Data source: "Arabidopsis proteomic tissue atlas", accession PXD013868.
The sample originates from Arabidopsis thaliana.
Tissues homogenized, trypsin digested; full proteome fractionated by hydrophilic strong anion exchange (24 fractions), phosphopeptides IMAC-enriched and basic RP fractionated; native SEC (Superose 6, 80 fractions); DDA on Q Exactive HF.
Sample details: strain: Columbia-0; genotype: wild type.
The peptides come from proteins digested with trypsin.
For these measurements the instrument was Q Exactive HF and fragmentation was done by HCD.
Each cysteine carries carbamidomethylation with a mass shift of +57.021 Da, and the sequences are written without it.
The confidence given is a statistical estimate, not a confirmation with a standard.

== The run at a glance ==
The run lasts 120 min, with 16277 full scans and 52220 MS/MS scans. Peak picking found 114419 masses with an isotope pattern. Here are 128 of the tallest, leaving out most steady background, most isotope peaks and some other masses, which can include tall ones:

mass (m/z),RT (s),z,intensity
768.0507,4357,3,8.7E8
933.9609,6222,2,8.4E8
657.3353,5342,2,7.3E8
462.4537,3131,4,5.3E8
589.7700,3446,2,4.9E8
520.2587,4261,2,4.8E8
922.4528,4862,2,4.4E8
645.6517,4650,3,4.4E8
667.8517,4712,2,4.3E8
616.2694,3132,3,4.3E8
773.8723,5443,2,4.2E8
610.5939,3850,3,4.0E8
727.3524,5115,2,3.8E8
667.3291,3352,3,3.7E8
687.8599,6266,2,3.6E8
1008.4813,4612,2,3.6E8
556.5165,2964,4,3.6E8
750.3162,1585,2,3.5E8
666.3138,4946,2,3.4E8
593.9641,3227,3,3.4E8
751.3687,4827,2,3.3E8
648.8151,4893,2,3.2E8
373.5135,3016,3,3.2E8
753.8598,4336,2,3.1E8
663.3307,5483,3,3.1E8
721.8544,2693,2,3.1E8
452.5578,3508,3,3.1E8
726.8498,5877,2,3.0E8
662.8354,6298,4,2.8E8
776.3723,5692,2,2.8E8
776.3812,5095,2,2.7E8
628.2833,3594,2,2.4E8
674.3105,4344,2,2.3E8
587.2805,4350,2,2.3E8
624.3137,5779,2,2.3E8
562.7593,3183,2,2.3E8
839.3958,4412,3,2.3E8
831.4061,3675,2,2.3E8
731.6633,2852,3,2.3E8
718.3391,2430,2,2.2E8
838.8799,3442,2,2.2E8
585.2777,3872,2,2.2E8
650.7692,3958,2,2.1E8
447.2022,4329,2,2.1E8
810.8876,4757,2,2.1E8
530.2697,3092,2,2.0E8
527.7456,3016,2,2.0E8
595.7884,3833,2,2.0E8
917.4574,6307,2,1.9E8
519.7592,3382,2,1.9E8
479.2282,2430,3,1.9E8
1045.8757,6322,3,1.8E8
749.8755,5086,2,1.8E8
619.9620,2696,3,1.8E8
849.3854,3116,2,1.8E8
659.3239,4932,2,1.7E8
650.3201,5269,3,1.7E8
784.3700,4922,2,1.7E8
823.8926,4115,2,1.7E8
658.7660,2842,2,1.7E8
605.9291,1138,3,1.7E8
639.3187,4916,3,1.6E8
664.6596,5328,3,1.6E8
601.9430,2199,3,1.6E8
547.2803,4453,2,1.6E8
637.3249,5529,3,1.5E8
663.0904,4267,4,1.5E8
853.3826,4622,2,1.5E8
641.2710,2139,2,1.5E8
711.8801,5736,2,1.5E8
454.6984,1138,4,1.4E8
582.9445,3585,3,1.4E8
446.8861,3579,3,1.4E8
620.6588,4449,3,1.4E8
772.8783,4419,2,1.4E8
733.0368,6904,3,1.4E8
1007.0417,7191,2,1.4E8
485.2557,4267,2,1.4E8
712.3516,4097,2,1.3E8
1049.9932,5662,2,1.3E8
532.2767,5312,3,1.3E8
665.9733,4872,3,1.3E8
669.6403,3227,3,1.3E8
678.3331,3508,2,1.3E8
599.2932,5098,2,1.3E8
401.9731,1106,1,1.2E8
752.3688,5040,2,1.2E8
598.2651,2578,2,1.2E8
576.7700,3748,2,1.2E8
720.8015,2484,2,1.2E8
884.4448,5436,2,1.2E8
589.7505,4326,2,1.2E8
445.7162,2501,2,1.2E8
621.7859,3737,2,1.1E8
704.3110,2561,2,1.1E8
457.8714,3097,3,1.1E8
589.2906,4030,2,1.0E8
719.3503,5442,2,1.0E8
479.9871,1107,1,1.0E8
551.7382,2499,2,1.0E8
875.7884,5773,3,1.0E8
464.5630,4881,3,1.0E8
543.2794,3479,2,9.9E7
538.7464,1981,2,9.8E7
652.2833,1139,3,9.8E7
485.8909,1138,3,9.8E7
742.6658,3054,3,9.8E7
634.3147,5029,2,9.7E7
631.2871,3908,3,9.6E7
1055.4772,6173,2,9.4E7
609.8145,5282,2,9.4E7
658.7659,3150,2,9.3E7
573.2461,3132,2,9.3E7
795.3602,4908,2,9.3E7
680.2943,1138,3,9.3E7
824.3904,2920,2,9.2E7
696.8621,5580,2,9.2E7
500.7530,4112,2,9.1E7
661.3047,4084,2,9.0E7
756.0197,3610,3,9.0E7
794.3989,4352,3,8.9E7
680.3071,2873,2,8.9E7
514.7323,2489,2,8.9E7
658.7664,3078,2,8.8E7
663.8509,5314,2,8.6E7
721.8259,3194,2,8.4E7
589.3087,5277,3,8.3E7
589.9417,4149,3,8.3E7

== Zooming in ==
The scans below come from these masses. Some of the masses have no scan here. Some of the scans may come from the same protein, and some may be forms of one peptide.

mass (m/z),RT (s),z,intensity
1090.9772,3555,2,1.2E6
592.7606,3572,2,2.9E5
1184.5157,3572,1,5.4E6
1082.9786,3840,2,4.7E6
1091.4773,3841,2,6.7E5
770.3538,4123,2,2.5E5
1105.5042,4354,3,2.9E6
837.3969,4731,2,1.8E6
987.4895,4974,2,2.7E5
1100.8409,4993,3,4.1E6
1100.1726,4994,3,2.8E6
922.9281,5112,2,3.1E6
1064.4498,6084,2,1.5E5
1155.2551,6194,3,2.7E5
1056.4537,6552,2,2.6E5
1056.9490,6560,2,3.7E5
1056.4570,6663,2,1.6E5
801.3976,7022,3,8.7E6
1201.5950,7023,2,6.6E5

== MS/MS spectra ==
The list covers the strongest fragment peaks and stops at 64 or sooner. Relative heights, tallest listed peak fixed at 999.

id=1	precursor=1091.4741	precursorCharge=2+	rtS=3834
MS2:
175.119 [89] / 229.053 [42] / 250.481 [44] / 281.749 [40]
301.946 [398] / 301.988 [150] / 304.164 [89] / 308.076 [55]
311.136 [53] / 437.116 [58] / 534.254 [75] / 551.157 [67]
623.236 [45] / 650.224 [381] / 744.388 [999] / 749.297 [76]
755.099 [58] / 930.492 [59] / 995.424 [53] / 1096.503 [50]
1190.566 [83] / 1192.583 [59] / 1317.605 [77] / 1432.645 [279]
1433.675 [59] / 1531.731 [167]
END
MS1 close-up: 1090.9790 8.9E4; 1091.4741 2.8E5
Peptide call: M[Oxidation]CENVVDSNGESVPLTEER as its M+1 isotope, firm, 99%
From: Calcium-transporting ATPase 4, plasma membrane-type (ACA4, O22218)
Labelled peaks: y1 at 175.119 | y2 at 304.164 | b2 at 308.076 | b3 at 437.116 | y4 at 534.254 | b4 at 551.157 | b5 at 650.224 | y6 at 744.388 | b6 at 749.297 | y8 at 930.492 | y12 at 1317.605 | y13 at 1432.645 | y14 at 1531.731

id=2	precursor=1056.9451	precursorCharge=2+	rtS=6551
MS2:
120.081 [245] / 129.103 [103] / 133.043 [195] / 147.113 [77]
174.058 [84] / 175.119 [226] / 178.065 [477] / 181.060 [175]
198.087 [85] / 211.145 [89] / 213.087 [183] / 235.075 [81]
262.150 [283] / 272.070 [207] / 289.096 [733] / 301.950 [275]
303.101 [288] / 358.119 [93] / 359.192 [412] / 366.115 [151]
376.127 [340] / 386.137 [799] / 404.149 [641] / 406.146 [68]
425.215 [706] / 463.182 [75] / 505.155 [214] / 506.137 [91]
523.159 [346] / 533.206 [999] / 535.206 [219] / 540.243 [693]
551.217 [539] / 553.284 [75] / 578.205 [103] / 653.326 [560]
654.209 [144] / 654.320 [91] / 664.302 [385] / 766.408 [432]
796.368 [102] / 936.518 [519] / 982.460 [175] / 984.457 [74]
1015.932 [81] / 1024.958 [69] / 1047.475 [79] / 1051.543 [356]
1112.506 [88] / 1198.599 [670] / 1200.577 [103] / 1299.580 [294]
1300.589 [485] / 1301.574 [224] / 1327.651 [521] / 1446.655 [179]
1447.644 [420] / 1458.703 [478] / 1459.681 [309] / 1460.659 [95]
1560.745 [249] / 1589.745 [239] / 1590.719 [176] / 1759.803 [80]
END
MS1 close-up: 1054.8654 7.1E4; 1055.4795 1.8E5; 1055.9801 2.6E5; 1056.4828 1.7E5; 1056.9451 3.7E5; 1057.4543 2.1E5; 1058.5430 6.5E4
Peptide call: CQSM[Oxidation]MMEFDGLLLDYSR as its M+1 isotope, firm, 99%
From: Glucose-6-phosphate isomerase, cytosolic (PGIC, P34795)
Labelled peaks: imm(F) at 120.081 | a1 at 133.043 | y1 at 175.119 | int SM[Oxidation] at 235.075 | y2 at 262.150 | b2-NH3 at 272.070 | b2 at 289.096 | b3-H2O at 358.119 | int SM[Oxidation]M at 366.115 | b3 at 376.127 | y3 at 425.215 | b4-H2O at 505.155 | b4-NH3 at 506.137 | b4 at 523.159 | y4 at 540.243 | y5 at 653.326 | b5 at 654.209 | y6 at 766.408 | y8 at 936.518 | y9 at 1051.543 | y10 at 1198.599 | y11 at 1327.651 | y12 at 1458.703 | y13 at 1589.745 | y15-CH4SO at 1759.803

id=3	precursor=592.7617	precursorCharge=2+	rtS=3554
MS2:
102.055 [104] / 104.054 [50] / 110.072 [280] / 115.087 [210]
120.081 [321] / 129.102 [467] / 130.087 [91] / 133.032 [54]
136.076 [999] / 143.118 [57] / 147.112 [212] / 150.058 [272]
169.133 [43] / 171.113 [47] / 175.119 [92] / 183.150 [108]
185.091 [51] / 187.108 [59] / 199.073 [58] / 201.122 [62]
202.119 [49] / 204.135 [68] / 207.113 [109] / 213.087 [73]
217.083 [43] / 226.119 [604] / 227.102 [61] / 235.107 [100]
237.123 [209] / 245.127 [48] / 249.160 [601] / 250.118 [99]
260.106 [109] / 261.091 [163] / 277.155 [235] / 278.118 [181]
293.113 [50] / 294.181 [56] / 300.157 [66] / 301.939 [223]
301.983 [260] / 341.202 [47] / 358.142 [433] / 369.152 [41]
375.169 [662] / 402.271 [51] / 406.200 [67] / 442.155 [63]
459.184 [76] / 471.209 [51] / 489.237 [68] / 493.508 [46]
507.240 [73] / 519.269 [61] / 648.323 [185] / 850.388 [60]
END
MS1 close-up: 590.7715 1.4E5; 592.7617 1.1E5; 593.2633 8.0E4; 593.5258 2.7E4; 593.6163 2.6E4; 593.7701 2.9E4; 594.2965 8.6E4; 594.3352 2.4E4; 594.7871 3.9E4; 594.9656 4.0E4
Peptide call: YLETSSEPQM, firm, 99%
From: Glucose-6-phosphate isomerase, cytosolic (PGIC, P34795)
Labelled peaks: imm(E) at 102.055 | imm(M) at 104.054 | imm(Y) at 136.076 | y1 at 150.058 | int SE-H2O at 199.073 | int SE at 217.083 | int PQ at 226.119 | int EP at 227.102 | a2 at 249.160 | y2-H2O at 260.106 | y2-NH3 at 261.091 | b2 at 277.155 | y2 at 278.118 | y3-NH3 at 358.142 | y3 at 375.169 | b3 at 406.200 | b4-H2O at 489.237 | b4 at 507.240

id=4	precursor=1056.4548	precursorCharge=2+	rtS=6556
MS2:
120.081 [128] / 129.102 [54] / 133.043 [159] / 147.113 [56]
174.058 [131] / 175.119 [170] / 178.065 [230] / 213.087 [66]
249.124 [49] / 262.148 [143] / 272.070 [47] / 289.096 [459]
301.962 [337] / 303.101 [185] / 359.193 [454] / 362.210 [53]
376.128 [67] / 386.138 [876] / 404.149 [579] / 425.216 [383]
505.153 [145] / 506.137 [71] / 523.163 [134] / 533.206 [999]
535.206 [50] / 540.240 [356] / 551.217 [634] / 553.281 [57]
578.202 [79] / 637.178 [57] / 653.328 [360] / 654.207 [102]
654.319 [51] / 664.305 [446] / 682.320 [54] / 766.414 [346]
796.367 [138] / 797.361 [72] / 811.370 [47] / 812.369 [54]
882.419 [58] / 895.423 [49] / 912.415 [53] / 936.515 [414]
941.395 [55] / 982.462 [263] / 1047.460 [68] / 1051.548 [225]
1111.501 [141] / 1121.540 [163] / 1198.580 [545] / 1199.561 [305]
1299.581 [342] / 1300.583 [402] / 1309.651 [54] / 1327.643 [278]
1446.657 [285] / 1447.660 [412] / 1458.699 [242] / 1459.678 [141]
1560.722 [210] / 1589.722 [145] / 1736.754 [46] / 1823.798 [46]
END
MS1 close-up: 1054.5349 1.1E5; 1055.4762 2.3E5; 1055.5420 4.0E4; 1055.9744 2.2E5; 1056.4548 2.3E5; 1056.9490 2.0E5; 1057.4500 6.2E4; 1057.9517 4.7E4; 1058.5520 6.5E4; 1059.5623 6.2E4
Peptide call: CQSM[Oxidation]MMEFDGLLLDYSR, firm, 99%
From: Glucose-6-phosphate isomerase, cytosolic (PGIC, P34795)
Labelled peaks: imm(F) at 120.081 | a1 at 133.043 | y1 at 175.119 | y2 at 262.148 | b2-NH3 at 272.070 | b2 at 289.096 | b3 at 376.128 | y3 at 425.216 | b4-H2O at 505.153 | b4-NH3 at 506.137 | b4 at 523.163 | y4 at 540.240 | b5-NH3 at 637.178 | y5 at 653.328 | b5 at 654.207 | y6 at 766.414 | y15²⁺ at 912.415 | y8 at 936.515 | parent-H2O²⁺ at 1047.460 | y9 at 1051.548 | y11-H2O at 1309.651 | y11 at 1327.643 | y12 at 1458.699 | y13 at 1589.722 | y14 at 1736.754 | y15 at 1823.798

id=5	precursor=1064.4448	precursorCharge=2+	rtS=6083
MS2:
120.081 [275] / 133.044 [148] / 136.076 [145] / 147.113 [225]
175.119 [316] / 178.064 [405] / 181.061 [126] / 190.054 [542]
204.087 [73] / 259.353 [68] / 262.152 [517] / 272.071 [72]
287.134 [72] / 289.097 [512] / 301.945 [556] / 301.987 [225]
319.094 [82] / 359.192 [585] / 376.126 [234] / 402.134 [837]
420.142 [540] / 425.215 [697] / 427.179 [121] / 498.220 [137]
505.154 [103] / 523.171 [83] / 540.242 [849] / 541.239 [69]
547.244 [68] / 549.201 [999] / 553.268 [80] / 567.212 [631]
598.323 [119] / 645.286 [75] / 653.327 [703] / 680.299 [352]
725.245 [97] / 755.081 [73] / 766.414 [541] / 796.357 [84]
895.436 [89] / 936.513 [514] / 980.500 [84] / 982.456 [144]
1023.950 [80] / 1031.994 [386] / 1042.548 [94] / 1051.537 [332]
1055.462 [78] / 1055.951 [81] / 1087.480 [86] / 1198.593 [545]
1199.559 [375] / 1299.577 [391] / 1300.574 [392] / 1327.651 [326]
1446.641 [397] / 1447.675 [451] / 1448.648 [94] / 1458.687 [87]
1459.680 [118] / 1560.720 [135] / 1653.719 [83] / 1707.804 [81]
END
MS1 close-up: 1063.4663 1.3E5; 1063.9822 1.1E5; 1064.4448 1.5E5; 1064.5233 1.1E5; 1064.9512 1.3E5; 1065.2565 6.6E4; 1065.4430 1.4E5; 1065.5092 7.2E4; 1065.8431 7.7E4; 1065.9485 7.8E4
Against scan 4, the neutral mass is about 15.98 Da heavier. Recurring here: scan 4's y3, y4, y5, y6, y8, y9, y11 and y12.
Peptide call: CQSM[Oxidation]M[Oxidation]MEFDGLLLDYSR, fair, 70%; alternatively CQSM[Oxidation]MM[Oxidation]EFDGLLLDYSR, speculative, 25%
The site of the modification is ambiguous.
From: Glucose-6-phosphate isomerase, cytosolic (PGIC, P34795)
Labelled peaks, taking the likeliest candidate: imm(F) at 120.081 | a1 at 133.044 | imm(Y) at 136.076 | y1 at 175.119 | y2 at 262.152 | b2-NH3 at 272.071 | b2 at 289.097 | b3 at 376.126 | y3 at 425.215 | b4-H2O at 505.154 | b4 at 523.171 | y4 at 540.242 | y5 at 653.327 | y6 at 766.414 | y8 at 936.513 | y9 at 1051.537 | parent-H2O²⁺ at 1055.462 | parent-NH3²⁺ at 1055.951 | y10 at 1198.593 | y11 at 1327.651 | y12 at 1458.687 | y12 isotope at 1459.680

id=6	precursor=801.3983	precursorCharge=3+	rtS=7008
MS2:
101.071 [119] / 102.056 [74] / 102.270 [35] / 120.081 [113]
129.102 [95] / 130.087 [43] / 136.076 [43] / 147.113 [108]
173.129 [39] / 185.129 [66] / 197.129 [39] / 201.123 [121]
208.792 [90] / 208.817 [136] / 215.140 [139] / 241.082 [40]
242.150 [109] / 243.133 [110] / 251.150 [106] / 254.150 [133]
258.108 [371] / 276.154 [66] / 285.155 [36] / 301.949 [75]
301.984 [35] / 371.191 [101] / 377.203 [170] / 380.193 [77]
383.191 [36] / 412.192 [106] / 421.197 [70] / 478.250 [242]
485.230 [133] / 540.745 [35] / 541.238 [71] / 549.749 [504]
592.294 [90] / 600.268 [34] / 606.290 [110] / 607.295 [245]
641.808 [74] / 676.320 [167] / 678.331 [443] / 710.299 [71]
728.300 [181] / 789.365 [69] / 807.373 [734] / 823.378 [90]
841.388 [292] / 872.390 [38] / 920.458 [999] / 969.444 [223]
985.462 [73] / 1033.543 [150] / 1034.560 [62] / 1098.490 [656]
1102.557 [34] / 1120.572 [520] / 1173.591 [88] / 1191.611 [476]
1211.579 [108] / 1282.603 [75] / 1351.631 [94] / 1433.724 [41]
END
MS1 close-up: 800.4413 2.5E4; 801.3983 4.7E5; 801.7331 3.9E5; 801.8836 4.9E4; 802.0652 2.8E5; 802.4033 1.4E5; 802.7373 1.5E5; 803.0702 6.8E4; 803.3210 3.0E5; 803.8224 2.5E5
Peptide call: LHESCTLQEIASLIEAETTEK, firm, 99%
From: AAA-type ATPase family protein / ankyrin repeat family protein (At3g24530, Q9C5C7)
Labelled peaks: imm(Q) at 101.071 | imm(E) at 102.056 | y1-H2O at 129.102 | y1-NH3 at 130.087 | y1 at 147.113 | int SL-CO at 173.129 | int IA at 185.129 | int TL-H2O at 197.129 | int SL at 201.123 | int TL at 215.140 | int LQ at 242.150 | int EI at 243.133 | b2 at 251.150 | int QE at 258.108 | y2 at 276.154 | int LQE at 371.191 | y3 at 377.203 | b3 at 380.193 | b7-H2O²⁺ at 412.192 | b7²⁺ at 421.197 | y4 at 478.250 | b8²⁺ at 485.230 | b9-H2O²⁺ at 540.745 | b9-NH3²⁺ at 541.238 | b9²⁺ at 549.749 | b10²⁺ at 606.290 | y5 at 607.295 | b11²⁺ at 641.808 | b12-H2O²⁺ at 676.320 | y6 at 678.331 | b6-H2O at 710.299 | b6 at 728.300 | y7-H2O at 789.365 | y7 at 807.373 | b7-H2O at 823.378 | b7 at 841.388 | y8 at 920.458 | b8 at 969.444 | y9 at 1033.543 | b9 at 1098.490 | y10-H2O at 1102.557 | y10 at 1120.572 | y11-H2O at 1173.591 | y11 at 1191.611 | b10 at 1211.579 | b11 at 1282.603 | b12-H2O at 1351.631

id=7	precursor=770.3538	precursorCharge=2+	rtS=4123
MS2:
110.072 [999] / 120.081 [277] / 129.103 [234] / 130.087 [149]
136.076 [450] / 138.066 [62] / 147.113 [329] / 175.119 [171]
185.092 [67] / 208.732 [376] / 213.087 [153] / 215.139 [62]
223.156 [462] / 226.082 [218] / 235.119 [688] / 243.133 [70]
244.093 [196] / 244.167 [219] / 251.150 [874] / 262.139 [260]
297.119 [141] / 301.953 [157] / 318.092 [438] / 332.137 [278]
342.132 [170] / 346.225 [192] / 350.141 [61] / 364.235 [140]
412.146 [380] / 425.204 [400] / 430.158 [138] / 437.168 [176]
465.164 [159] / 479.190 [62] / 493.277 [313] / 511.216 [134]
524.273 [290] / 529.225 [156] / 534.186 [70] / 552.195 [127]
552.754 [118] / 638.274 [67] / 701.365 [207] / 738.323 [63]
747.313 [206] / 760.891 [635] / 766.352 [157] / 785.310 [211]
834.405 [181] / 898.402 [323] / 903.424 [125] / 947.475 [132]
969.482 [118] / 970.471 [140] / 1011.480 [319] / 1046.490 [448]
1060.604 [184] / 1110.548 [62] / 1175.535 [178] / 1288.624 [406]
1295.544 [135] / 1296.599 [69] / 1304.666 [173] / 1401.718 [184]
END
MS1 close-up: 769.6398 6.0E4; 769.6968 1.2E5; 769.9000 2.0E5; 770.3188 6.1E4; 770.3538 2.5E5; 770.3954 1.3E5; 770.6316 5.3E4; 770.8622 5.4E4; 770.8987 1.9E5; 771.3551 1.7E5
Peptide call: ENADVIIM[Oxidation]DDNFK, firm, 99%
From: Calcium-transporting ATPase 4, plasma membrane-type (ACA4, O22218)
Labelled peaks: imm(F) at 120.081 | y1-H2O at 129.103 | y1-NH3 at 130.087 | y1 at 147.113 | b2-H2O at 226.082 | b2 at 244.093 | b3-H2O at 297.119 | b4-H2O at 412.146 | b4 at 430.158 | b5-H2O at 511.216 | b5 at 529.225 | y5 at 638.274 | y6 at 785.310 | y7 at 898.402 | y8 at 1011.480 | y9 at 1110.548 | y11 at 1296.599
Further peaks fit a co-eluting peptide: HLLEPDTVEWSGR, 2+, precursor 769.89. Ions: y1 at 175.119 | b2 at 251.150 | b3 at 364.235 | b4 at 493.277 | y7 at 834.405 | y9 at 1046.490 | y10 at 1175.535 | y11 at 1288.624

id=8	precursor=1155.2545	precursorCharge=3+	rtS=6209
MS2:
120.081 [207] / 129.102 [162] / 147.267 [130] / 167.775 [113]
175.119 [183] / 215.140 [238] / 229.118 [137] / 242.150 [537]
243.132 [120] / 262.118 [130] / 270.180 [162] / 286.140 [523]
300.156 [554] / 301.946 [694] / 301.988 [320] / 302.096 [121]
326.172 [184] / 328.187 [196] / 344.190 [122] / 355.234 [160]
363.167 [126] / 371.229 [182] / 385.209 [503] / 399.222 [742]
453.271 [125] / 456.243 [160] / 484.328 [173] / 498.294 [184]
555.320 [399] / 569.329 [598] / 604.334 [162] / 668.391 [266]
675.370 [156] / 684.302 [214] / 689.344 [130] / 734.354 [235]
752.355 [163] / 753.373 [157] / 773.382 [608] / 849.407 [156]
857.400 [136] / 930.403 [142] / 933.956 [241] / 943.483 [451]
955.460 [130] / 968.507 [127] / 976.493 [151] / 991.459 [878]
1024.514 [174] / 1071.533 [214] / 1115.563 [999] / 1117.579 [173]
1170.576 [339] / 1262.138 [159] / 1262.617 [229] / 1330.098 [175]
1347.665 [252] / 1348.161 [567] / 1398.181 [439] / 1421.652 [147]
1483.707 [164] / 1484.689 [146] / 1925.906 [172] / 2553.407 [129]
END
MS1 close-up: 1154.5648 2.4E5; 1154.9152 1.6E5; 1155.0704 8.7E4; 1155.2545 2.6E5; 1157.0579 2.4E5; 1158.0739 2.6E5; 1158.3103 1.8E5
Peptide call: IGEVVAVTGDGTNDAPALHEADIGLAMGIAGTEVAK as its M+1 isotope, tentative, 60%
From: Calcium-transporting ATPase 4, plasma membrane-type (ACA4, O22218), if the peptide is right
Labelled peaks: y1-H2O at 129.102 | b3 at 300.156 | a4 at 371.229 | b4 at 399.222 | b5 at 498.294 | b6 at 569.329 | y6 at 604.334 | b7 at 668.391 | y7 at 675.370 | y28²⁺ at 1347.665 | y28²⁺ isotope at 1348.161 | y29²⁺ at 1398.181

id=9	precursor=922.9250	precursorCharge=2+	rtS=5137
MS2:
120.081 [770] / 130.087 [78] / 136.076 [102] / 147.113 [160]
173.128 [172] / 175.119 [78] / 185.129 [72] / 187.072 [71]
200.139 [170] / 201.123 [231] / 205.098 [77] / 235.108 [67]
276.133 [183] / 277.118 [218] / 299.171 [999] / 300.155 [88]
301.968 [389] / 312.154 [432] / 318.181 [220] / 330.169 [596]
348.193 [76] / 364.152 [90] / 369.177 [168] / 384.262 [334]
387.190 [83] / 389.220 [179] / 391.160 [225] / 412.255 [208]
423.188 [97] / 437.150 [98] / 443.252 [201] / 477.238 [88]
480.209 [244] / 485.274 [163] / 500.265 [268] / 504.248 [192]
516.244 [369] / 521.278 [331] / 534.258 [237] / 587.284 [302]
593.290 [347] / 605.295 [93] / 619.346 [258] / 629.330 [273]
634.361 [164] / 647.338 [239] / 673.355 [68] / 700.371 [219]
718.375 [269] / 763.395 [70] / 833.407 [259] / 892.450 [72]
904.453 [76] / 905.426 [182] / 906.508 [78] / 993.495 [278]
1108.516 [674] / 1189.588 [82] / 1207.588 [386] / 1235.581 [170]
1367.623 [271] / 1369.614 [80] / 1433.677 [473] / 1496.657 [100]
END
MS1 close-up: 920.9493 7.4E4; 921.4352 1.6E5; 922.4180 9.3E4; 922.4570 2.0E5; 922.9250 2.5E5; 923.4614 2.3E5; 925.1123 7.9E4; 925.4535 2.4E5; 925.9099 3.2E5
Peptide call: LSFECVDTEEICTIK as its M+1 isotope, firm, 99%
From: AAA-type ATPase family protein / ankyrin repeat family protein (At3g24530, Q9C5C7)
Labelled peaks: imm(F) at 120.081 | y1-NH3 at 130.087 | y1 at 147.113 | a2 at 173.128 | b2 at 201.123 | b3 at 348.193 | int SFE at 364.152 | int FEC at 437.150 | b4 at 477.238 | y4-NH3 at 504.248 | y4 at 521.278 | y5 at 634.361 | y6 at 763.395 | y7 at 892.450 | y8 at 993.495 | y9 at 1108.516 | y10-H2O at 1189.588 | y10 at 1207.588 | y11 at 1367.623 | y12 at 1496.657

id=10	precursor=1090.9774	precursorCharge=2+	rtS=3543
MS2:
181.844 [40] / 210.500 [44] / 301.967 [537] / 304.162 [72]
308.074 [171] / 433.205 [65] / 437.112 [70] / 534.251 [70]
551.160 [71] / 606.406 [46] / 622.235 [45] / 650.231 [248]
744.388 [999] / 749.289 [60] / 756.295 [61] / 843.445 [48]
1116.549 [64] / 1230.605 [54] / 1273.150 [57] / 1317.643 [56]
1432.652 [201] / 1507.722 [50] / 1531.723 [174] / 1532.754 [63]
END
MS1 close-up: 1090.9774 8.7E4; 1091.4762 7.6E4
Peptide call: M[Oxidation]CENVVDSNGESVPLTEER, firm, 99%
From: Calcium-transporting ATPase 4, plasma membrane-type (ACA4, O22218)
Labelled peaks: y2 at 304.162 | b2 at 308.074 | y3 at 433.205 | b3 at 437.112 | y4 at 534.251 | b4 at 551.160 | a5 at 622.235 | b5 at 650.231 | y6 at 744.388 | b6 at 749.289 | y7 at 843.445 | y10 at 1116.549 | y11 at 1230.605 | y12 at 1317.643 | y13 at 1432.652 | y14 at 1531.723

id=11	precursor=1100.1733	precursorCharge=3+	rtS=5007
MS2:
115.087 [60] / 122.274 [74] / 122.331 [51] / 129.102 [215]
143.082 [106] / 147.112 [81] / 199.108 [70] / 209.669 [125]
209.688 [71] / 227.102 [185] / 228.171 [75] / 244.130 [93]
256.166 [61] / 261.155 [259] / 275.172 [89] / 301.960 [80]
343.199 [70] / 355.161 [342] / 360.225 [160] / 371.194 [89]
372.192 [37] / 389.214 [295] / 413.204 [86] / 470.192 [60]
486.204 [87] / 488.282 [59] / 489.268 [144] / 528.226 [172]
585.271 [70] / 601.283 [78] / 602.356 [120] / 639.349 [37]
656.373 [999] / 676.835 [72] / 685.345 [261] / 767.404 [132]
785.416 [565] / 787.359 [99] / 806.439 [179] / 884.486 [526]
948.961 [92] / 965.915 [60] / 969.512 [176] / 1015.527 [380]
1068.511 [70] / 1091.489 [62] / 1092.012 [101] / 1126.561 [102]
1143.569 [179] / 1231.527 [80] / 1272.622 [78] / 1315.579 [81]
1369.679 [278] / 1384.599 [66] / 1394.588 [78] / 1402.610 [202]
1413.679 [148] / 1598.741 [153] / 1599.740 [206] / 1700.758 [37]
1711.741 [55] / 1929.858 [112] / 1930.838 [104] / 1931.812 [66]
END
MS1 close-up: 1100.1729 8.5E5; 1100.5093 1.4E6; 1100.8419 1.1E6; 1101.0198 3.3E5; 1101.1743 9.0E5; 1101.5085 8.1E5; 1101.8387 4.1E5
Peptide call: AAIDGCDGVFHTASPVTDDPEQMVEPAVNGAK, firm, 99%
From: Cinnamoyl-CoA reductase 1 (CCR1, Q9S9N9)
Labelled peaks: a2 at 115.087 | y1-H2O at 129.102 | b2 at 143.082 | y1 at 147.112 | int PE-CO at 199.108 | int PE at 227.102 | a3 at 228.171 | b3 at 256.166 | y3 at 275.172 | a4 at 343.199 | int PEQ at 355.161 | b4 at 371.194 | y4-NH3 at 372.192 | y4 at 389.214 | int PVTD at 413.204 | int DPEQ at 470.192 | int PEQM at 486.204 | y5 at 488.282 | int PEQMV at 585.271 | y7-NH3 at 639.349 | y7 at 656.373 | y13-NH3²⁺ at 676.835 | y13²⁺ at 685.345 | y8-H2O at 767.404 | y8 at 785.416 | y9 at 884.486 | y18²⁺ at 948.961 | y10 at 1015.527 | y11-NH3 at 1126.561 | y12 at 1272.622 | b13 at 1315.579 | y13 at 1369.679 | b14-H2O at 1384.599 | b14 at 1402.610 | b16 at 1598.741 | y15 at 1599.740

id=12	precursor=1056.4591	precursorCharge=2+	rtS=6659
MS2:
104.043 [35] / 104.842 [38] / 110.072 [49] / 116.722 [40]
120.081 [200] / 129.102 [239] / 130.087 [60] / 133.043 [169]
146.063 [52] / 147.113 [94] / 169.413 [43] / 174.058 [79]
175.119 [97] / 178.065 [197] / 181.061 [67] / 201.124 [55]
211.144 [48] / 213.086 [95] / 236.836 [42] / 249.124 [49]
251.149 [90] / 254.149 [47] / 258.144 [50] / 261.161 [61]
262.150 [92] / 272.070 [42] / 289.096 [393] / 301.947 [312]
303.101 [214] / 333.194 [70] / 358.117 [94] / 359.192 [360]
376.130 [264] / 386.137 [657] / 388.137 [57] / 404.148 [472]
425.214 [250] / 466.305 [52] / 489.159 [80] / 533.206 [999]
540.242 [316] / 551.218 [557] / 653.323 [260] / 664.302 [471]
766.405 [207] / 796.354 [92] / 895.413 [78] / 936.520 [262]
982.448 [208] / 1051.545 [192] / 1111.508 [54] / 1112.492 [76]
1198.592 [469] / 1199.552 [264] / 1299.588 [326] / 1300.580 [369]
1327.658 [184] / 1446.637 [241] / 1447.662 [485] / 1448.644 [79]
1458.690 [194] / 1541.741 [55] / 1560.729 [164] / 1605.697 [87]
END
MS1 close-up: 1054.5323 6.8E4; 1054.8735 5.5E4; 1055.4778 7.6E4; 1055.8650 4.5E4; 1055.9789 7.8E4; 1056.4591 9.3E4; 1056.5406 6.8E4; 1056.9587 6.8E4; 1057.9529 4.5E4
The same precursor as scan 4, but 2 min later. A modification may sit on another residue here, which would move the fragments between the two sites. Shared peaks include scan 4's y3, y4, y5, y6, y8, y9, y11 and y12.
Peptide call: CQSMM[Oxidation]MEFDGLLLDYSR, good, 85%
From: Glucose-6-phosphate isomerase, cytosolic (PGIC, P34795)
Labelled peaks: imm(F) at 120.081 | a1 at 133.043 | y1 at 175.119 | y2 at 262.150 | b2-NH3 at 272.070 | b2 at 289.096 | b3-H2O at 358.117 | b3 at 376.130 | y3 at 425.214 | b4-H2O at 489.159 | y4 at 540.242 | y5 at 653.323 | y6 at 766.405 | y8 at 936.520 | y9 at 1051.545 | y10 at 1198.592 | y11 at 1327.658 | y12 at 1458.690 | y13 at 1605.697

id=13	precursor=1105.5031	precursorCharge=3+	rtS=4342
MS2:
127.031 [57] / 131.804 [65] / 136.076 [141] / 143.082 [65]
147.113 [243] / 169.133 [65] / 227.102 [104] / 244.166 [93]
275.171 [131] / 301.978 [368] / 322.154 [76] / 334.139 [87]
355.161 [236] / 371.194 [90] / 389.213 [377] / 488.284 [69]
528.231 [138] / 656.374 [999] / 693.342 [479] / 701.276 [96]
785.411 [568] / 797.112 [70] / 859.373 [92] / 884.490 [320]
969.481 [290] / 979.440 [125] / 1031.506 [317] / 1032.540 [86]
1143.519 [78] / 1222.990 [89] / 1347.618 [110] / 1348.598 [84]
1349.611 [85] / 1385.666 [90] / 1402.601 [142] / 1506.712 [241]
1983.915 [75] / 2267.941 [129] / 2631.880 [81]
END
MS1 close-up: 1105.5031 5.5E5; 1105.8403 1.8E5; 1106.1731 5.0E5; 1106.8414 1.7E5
Against scan 11, this peptide measures about 15.99 Da heavier. Recurring here: scan 11's b14, y1, y3, y4, y5, y7, y8 and y9. Shifted by that mass, divided by the ion's charge: that scan's y10 to 1031.506, y13 to 1385.666, y13²⁺ to 693.342.
Peptide call: AAIDGCDGVFHTASPVTDDPEQM[Oxidation]VEPAVNGAK, good, 90%
From: Cinnamoyl-CoA reductase 1 (CCR1, Q9S9N9)
Labelled peaks: b2 at 143.082 | y1 at 147.113 | int PE at 227.102 | y3 at 275.171 | int PEQ at 355.161 | b4 at 371.194 | y4 at 389.213 | y5 at 488.284 | int PVTDD at 528.231 | y7 at 656.374 | y13²⁺ at 693.342 | y8 at 785.411 | b9 at 859.373 | y9 at 884.490 | y10 at 1031.506 | y13 at 1385.666 | b14 at 1402.601

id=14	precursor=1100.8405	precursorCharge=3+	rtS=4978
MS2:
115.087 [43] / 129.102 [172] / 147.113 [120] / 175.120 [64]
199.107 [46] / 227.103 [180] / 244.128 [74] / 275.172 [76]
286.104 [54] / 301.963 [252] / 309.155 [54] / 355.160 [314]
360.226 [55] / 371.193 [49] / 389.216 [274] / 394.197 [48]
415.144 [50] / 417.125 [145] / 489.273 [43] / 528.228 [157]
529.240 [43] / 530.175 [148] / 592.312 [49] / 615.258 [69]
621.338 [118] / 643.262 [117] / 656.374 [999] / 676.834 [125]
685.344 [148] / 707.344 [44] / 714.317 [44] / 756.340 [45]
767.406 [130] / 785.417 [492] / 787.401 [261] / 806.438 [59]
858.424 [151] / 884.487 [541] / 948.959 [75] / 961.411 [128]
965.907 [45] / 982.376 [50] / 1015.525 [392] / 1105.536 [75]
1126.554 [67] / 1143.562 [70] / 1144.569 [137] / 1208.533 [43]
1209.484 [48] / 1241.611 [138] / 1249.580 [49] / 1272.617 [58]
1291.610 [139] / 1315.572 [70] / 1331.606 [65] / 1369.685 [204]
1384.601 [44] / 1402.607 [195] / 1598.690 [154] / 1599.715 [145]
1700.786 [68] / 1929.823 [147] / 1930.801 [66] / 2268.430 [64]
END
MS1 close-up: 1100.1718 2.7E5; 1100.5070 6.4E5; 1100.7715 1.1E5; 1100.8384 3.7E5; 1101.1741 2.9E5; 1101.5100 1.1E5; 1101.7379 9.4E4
Peptide call: AAIDGCDGVFHTASPVTDDPEQMVEPAVNGAK as its M+2 isotope, good, 90%
From: Cinnamoyl-CoA reductase 1 (CCR1, Q9S9N9)
Labelled peaks: a2 at 115.087 | y1-H2O at 129.102 | y1 at 147.113 | int PE-CO at 199.107 | int PE at 227.103 | y3 at 275.172 | int PEQ at 355.160 | b4 at 371.193 | y4 at 389.216 | int PVTDD at 528.228 | y7 at 656.374 | y13-NH3²⁺ at 676.834 | y13²⁺ at 685.344 | int PEQMVE at 714.317 | y8-H2O at 767.406 | y8 at 785.417 | y9 at 884.487 | y18²⁺ at 948.959 | y10 at 1015.525 | y11-NH3 at 1126.554 | y12 at 1272.617 | b13 at 1315.572 | y13 at 1369.685 | b14-H2O at 1384.601 | b14 at 1402.607 | y15 at 1599.715 | y16 at 1700.786 | b19 at 1929.823

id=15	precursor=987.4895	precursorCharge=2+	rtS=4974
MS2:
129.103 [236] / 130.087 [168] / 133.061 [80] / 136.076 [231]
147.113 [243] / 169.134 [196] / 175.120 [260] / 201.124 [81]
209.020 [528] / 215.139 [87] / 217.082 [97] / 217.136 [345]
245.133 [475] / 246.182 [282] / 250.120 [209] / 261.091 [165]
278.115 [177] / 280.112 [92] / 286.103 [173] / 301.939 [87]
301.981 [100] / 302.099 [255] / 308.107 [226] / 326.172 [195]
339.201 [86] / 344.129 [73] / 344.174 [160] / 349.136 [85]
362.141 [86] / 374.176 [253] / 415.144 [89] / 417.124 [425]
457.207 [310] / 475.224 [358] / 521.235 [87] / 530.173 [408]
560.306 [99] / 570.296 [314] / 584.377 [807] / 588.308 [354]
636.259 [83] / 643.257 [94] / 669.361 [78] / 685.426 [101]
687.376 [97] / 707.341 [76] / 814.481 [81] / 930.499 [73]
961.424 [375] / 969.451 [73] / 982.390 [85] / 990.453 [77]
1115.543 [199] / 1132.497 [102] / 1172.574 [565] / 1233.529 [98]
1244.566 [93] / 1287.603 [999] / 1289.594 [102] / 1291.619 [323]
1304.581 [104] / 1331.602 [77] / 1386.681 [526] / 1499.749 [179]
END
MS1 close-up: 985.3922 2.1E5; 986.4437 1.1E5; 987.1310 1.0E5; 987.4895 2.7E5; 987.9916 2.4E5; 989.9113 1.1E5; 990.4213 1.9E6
Peptide call: LMETLVDGGEDETPLQVK, firm, 99%
From: Calcium-transporting ATPase 4, plasma membrane-type (ACA4, O22218)
Labelled peaks: y1-H2O at 129.103 | y1-NH3 at 130.087 | y1 at 147.113 | int TL at 215.139 | a2 at 217.136 | b2 at 245.133 | y2 at 246.182 | int ME at 261.091 | int GED at 302.099 | int PLQ at 339.201 | int MET-H2O at 344.129 | int MET at 362.141 | b3 at 374.176 | b4 at 475.224 | b5-H2O at 570.296 | y5 at 584.377 | b5 at 588.308 | b6-H2O at 669.361 | y6 at 685.426 | b6 at 687.376 | y11 at 1172.574 | y12 at 1287.603 | y13 at 1386.681 | y14 at 1499.749

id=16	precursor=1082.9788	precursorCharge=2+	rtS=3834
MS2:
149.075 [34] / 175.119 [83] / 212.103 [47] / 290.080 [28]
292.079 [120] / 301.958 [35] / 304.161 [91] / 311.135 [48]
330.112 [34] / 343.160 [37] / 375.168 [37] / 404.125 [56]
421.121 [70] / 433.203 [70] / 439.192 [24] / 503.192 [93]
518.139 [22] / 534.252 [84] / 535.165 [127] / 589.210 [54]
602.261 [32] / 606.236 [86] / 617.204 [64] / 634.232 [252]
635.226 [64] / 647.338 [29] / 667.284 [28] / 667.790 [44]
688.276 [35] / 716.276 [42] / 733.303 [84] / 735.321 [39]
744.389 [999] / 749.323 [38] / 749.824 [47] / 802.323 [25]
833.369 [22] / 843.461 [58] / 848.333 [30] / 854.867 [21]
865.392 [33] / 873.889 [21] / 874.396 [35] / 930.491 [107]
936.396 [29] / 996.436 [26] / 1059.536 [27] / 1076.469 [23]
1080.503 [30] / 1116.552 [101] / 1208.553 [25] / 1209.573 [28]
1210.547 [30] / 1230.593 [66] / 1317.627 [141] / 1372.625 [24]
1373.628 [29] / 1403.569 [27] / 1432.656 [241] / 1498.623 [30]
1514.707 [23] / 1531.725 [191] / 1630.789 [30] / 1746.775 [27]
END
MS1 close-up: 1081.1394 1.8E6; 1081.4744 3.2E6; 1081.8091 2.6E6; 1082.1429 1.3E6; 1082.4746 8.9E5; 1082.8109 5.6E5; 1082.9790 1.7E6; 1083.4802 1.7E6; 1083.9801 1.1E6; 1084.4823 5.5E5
Relative to scan 10, the neutral mass is about 16.00 Da lighter. Recurring here: scan 10's y4, y6, y7, y10, y11, y12, y13 and y14. Moved by the same mass: that scan's b2 to 292.079, b3 to 421.121, b4 to 535.165, b5 to 634.232, b6 to 733.303.
Peptide call: MCENVVDSNGESVPLTEER, firm, 99%
From: Calcium-transporting ATPase 4, plasma membrane-type (ACA4, O22218)
Labelled peaks: y1 at 175.119 | int CE at 290.080 | b2 at 292.079 | y2 at 304.161 | int ENV at 343.160 | int CEN at 404.125 | b3 at 421.121 | y3 at 433.203 | int CENV at 503.192 | b4-NH3 at 518.139 | y4 at 534.252 | b4 at 535.165 | a5 at 606.236 | b5-NH3 at 617.204 | b5 at 634.232 | y5 at 647.338 | b6-NH3 at 716.276 | b6 at 733.303 | y6 at 744.389 | y7 at 843.461 | b7 at 848.333 | y8 at 930.491 | y9 at 1059.536 | y10 at 1116.552 | y11 at 1230.593 | y12 at 1317.627 | b13-H2O at 1403.569 | y13 at 1432.656 | y14-NH3 at 1514.707 | y14 at 1531.725 | y15 at 1630.789

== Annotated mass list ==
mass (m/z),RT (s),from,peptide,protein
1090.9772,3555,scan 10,M[Oxidation]CENVVDSNGESVPLTEER,ACA4
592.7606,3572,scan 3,YLETSSEPQM,PGIC
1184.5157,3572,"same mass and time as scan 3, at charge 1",YLETSSEPQM,PGIC
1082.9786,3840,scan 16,MCENVVDSNGESVPLTEER,ACA4
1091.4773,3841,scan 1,M[Oxidation]CENVVDSNGESVPLTEER as its M+1 isotope,ACA4
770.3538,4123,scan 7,ENADVIIM[Oxidation]DDNFK,ACA4
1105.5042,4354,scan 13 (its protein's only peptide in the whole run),AAIDGCDGVFHTASPVTDDPEQM[Oxidation]VEPAVNGAK,CCR1 (rests on one peptide)
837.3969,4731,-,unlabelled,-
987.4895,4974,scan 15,LMETLVDGGEDETPLQVK,ACA4
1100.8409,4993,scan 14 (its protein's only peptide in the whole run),AAIDGCDGVFHTASPVTDDPEQMVEPAVNGAK as its M+2 isotope,CCR1 (rests on one peptide)
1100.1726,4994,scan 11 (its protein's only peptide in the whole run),AAIDGCDGVFHTASPVTDDPEQMVEPAVNGAK,CCR1 (rests on one peptide)
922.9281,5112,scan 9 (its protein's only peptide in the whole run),LSFECVDTEEICTIK as its M+1 isotope,AAA-type ATPase family protein / ankyrin repeat family protein (Q9C5C7) (rests on one peptide)
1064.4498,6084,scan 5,CQSM[Oxidation]M[Oxidation]MEFDGLLLDYSR (site uncertain),PGIC
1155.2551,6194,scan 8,IGEVVAVTGDGTNDAPALHEADIGLAMGIAGTEVAK as its M+1 isotope (uncertain),"ACA4, if the peptide is right"
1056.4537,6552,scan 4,CQSM[Oxidation]MMEFDGLLLDYSR,PGIC
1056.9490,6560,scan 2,CQSM[Oxidation]MMEFDGLLLDYSR as its M+1 isotope,PGIC
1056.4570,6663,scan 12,CQSMM[Oxidation]MEFDGLLLDYSR,PGIC
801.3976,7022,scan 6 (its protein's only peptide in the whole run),LHESCTLQEIASLIEAETTEK,AAA-type ATPase family protein / ankyrin repeat family protein (Q9C5C7) (rests on one peptide)
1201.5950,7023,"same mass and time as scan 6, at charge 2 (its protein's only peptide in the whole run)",LHESCTLQEIASLIEAETTEK,AAA-type ATPase family protein / ankyrin repeat family protein (Q9C5C7) (rests on one peptide)

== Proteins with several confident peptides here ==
- Scans 1, 7, 10, 15 and 16: 3 peptides of Calcium-transporting ATPase 4, plasma membrane-type (ACA4, O22218). These scans cover residues 327-344, 584-602 and 776-788 of its 1030 residues. Scan 8 may belong here too.
- Scans 2, 3, 4, 5 and 12: 2 peptides of Glucose-6-phosphate isomerase, cytosolic (PGIC, P34795). These scans cover residues 39-55 and 551-560 of its 560 residues.
- Scans 6 and 9: 2 peptides of AAA-type ATPase family protein / ankyrin repeat family protein (At3g24530, Q9C5C7). These scans cover residues 409-429 and 454-468 of its 481 residues.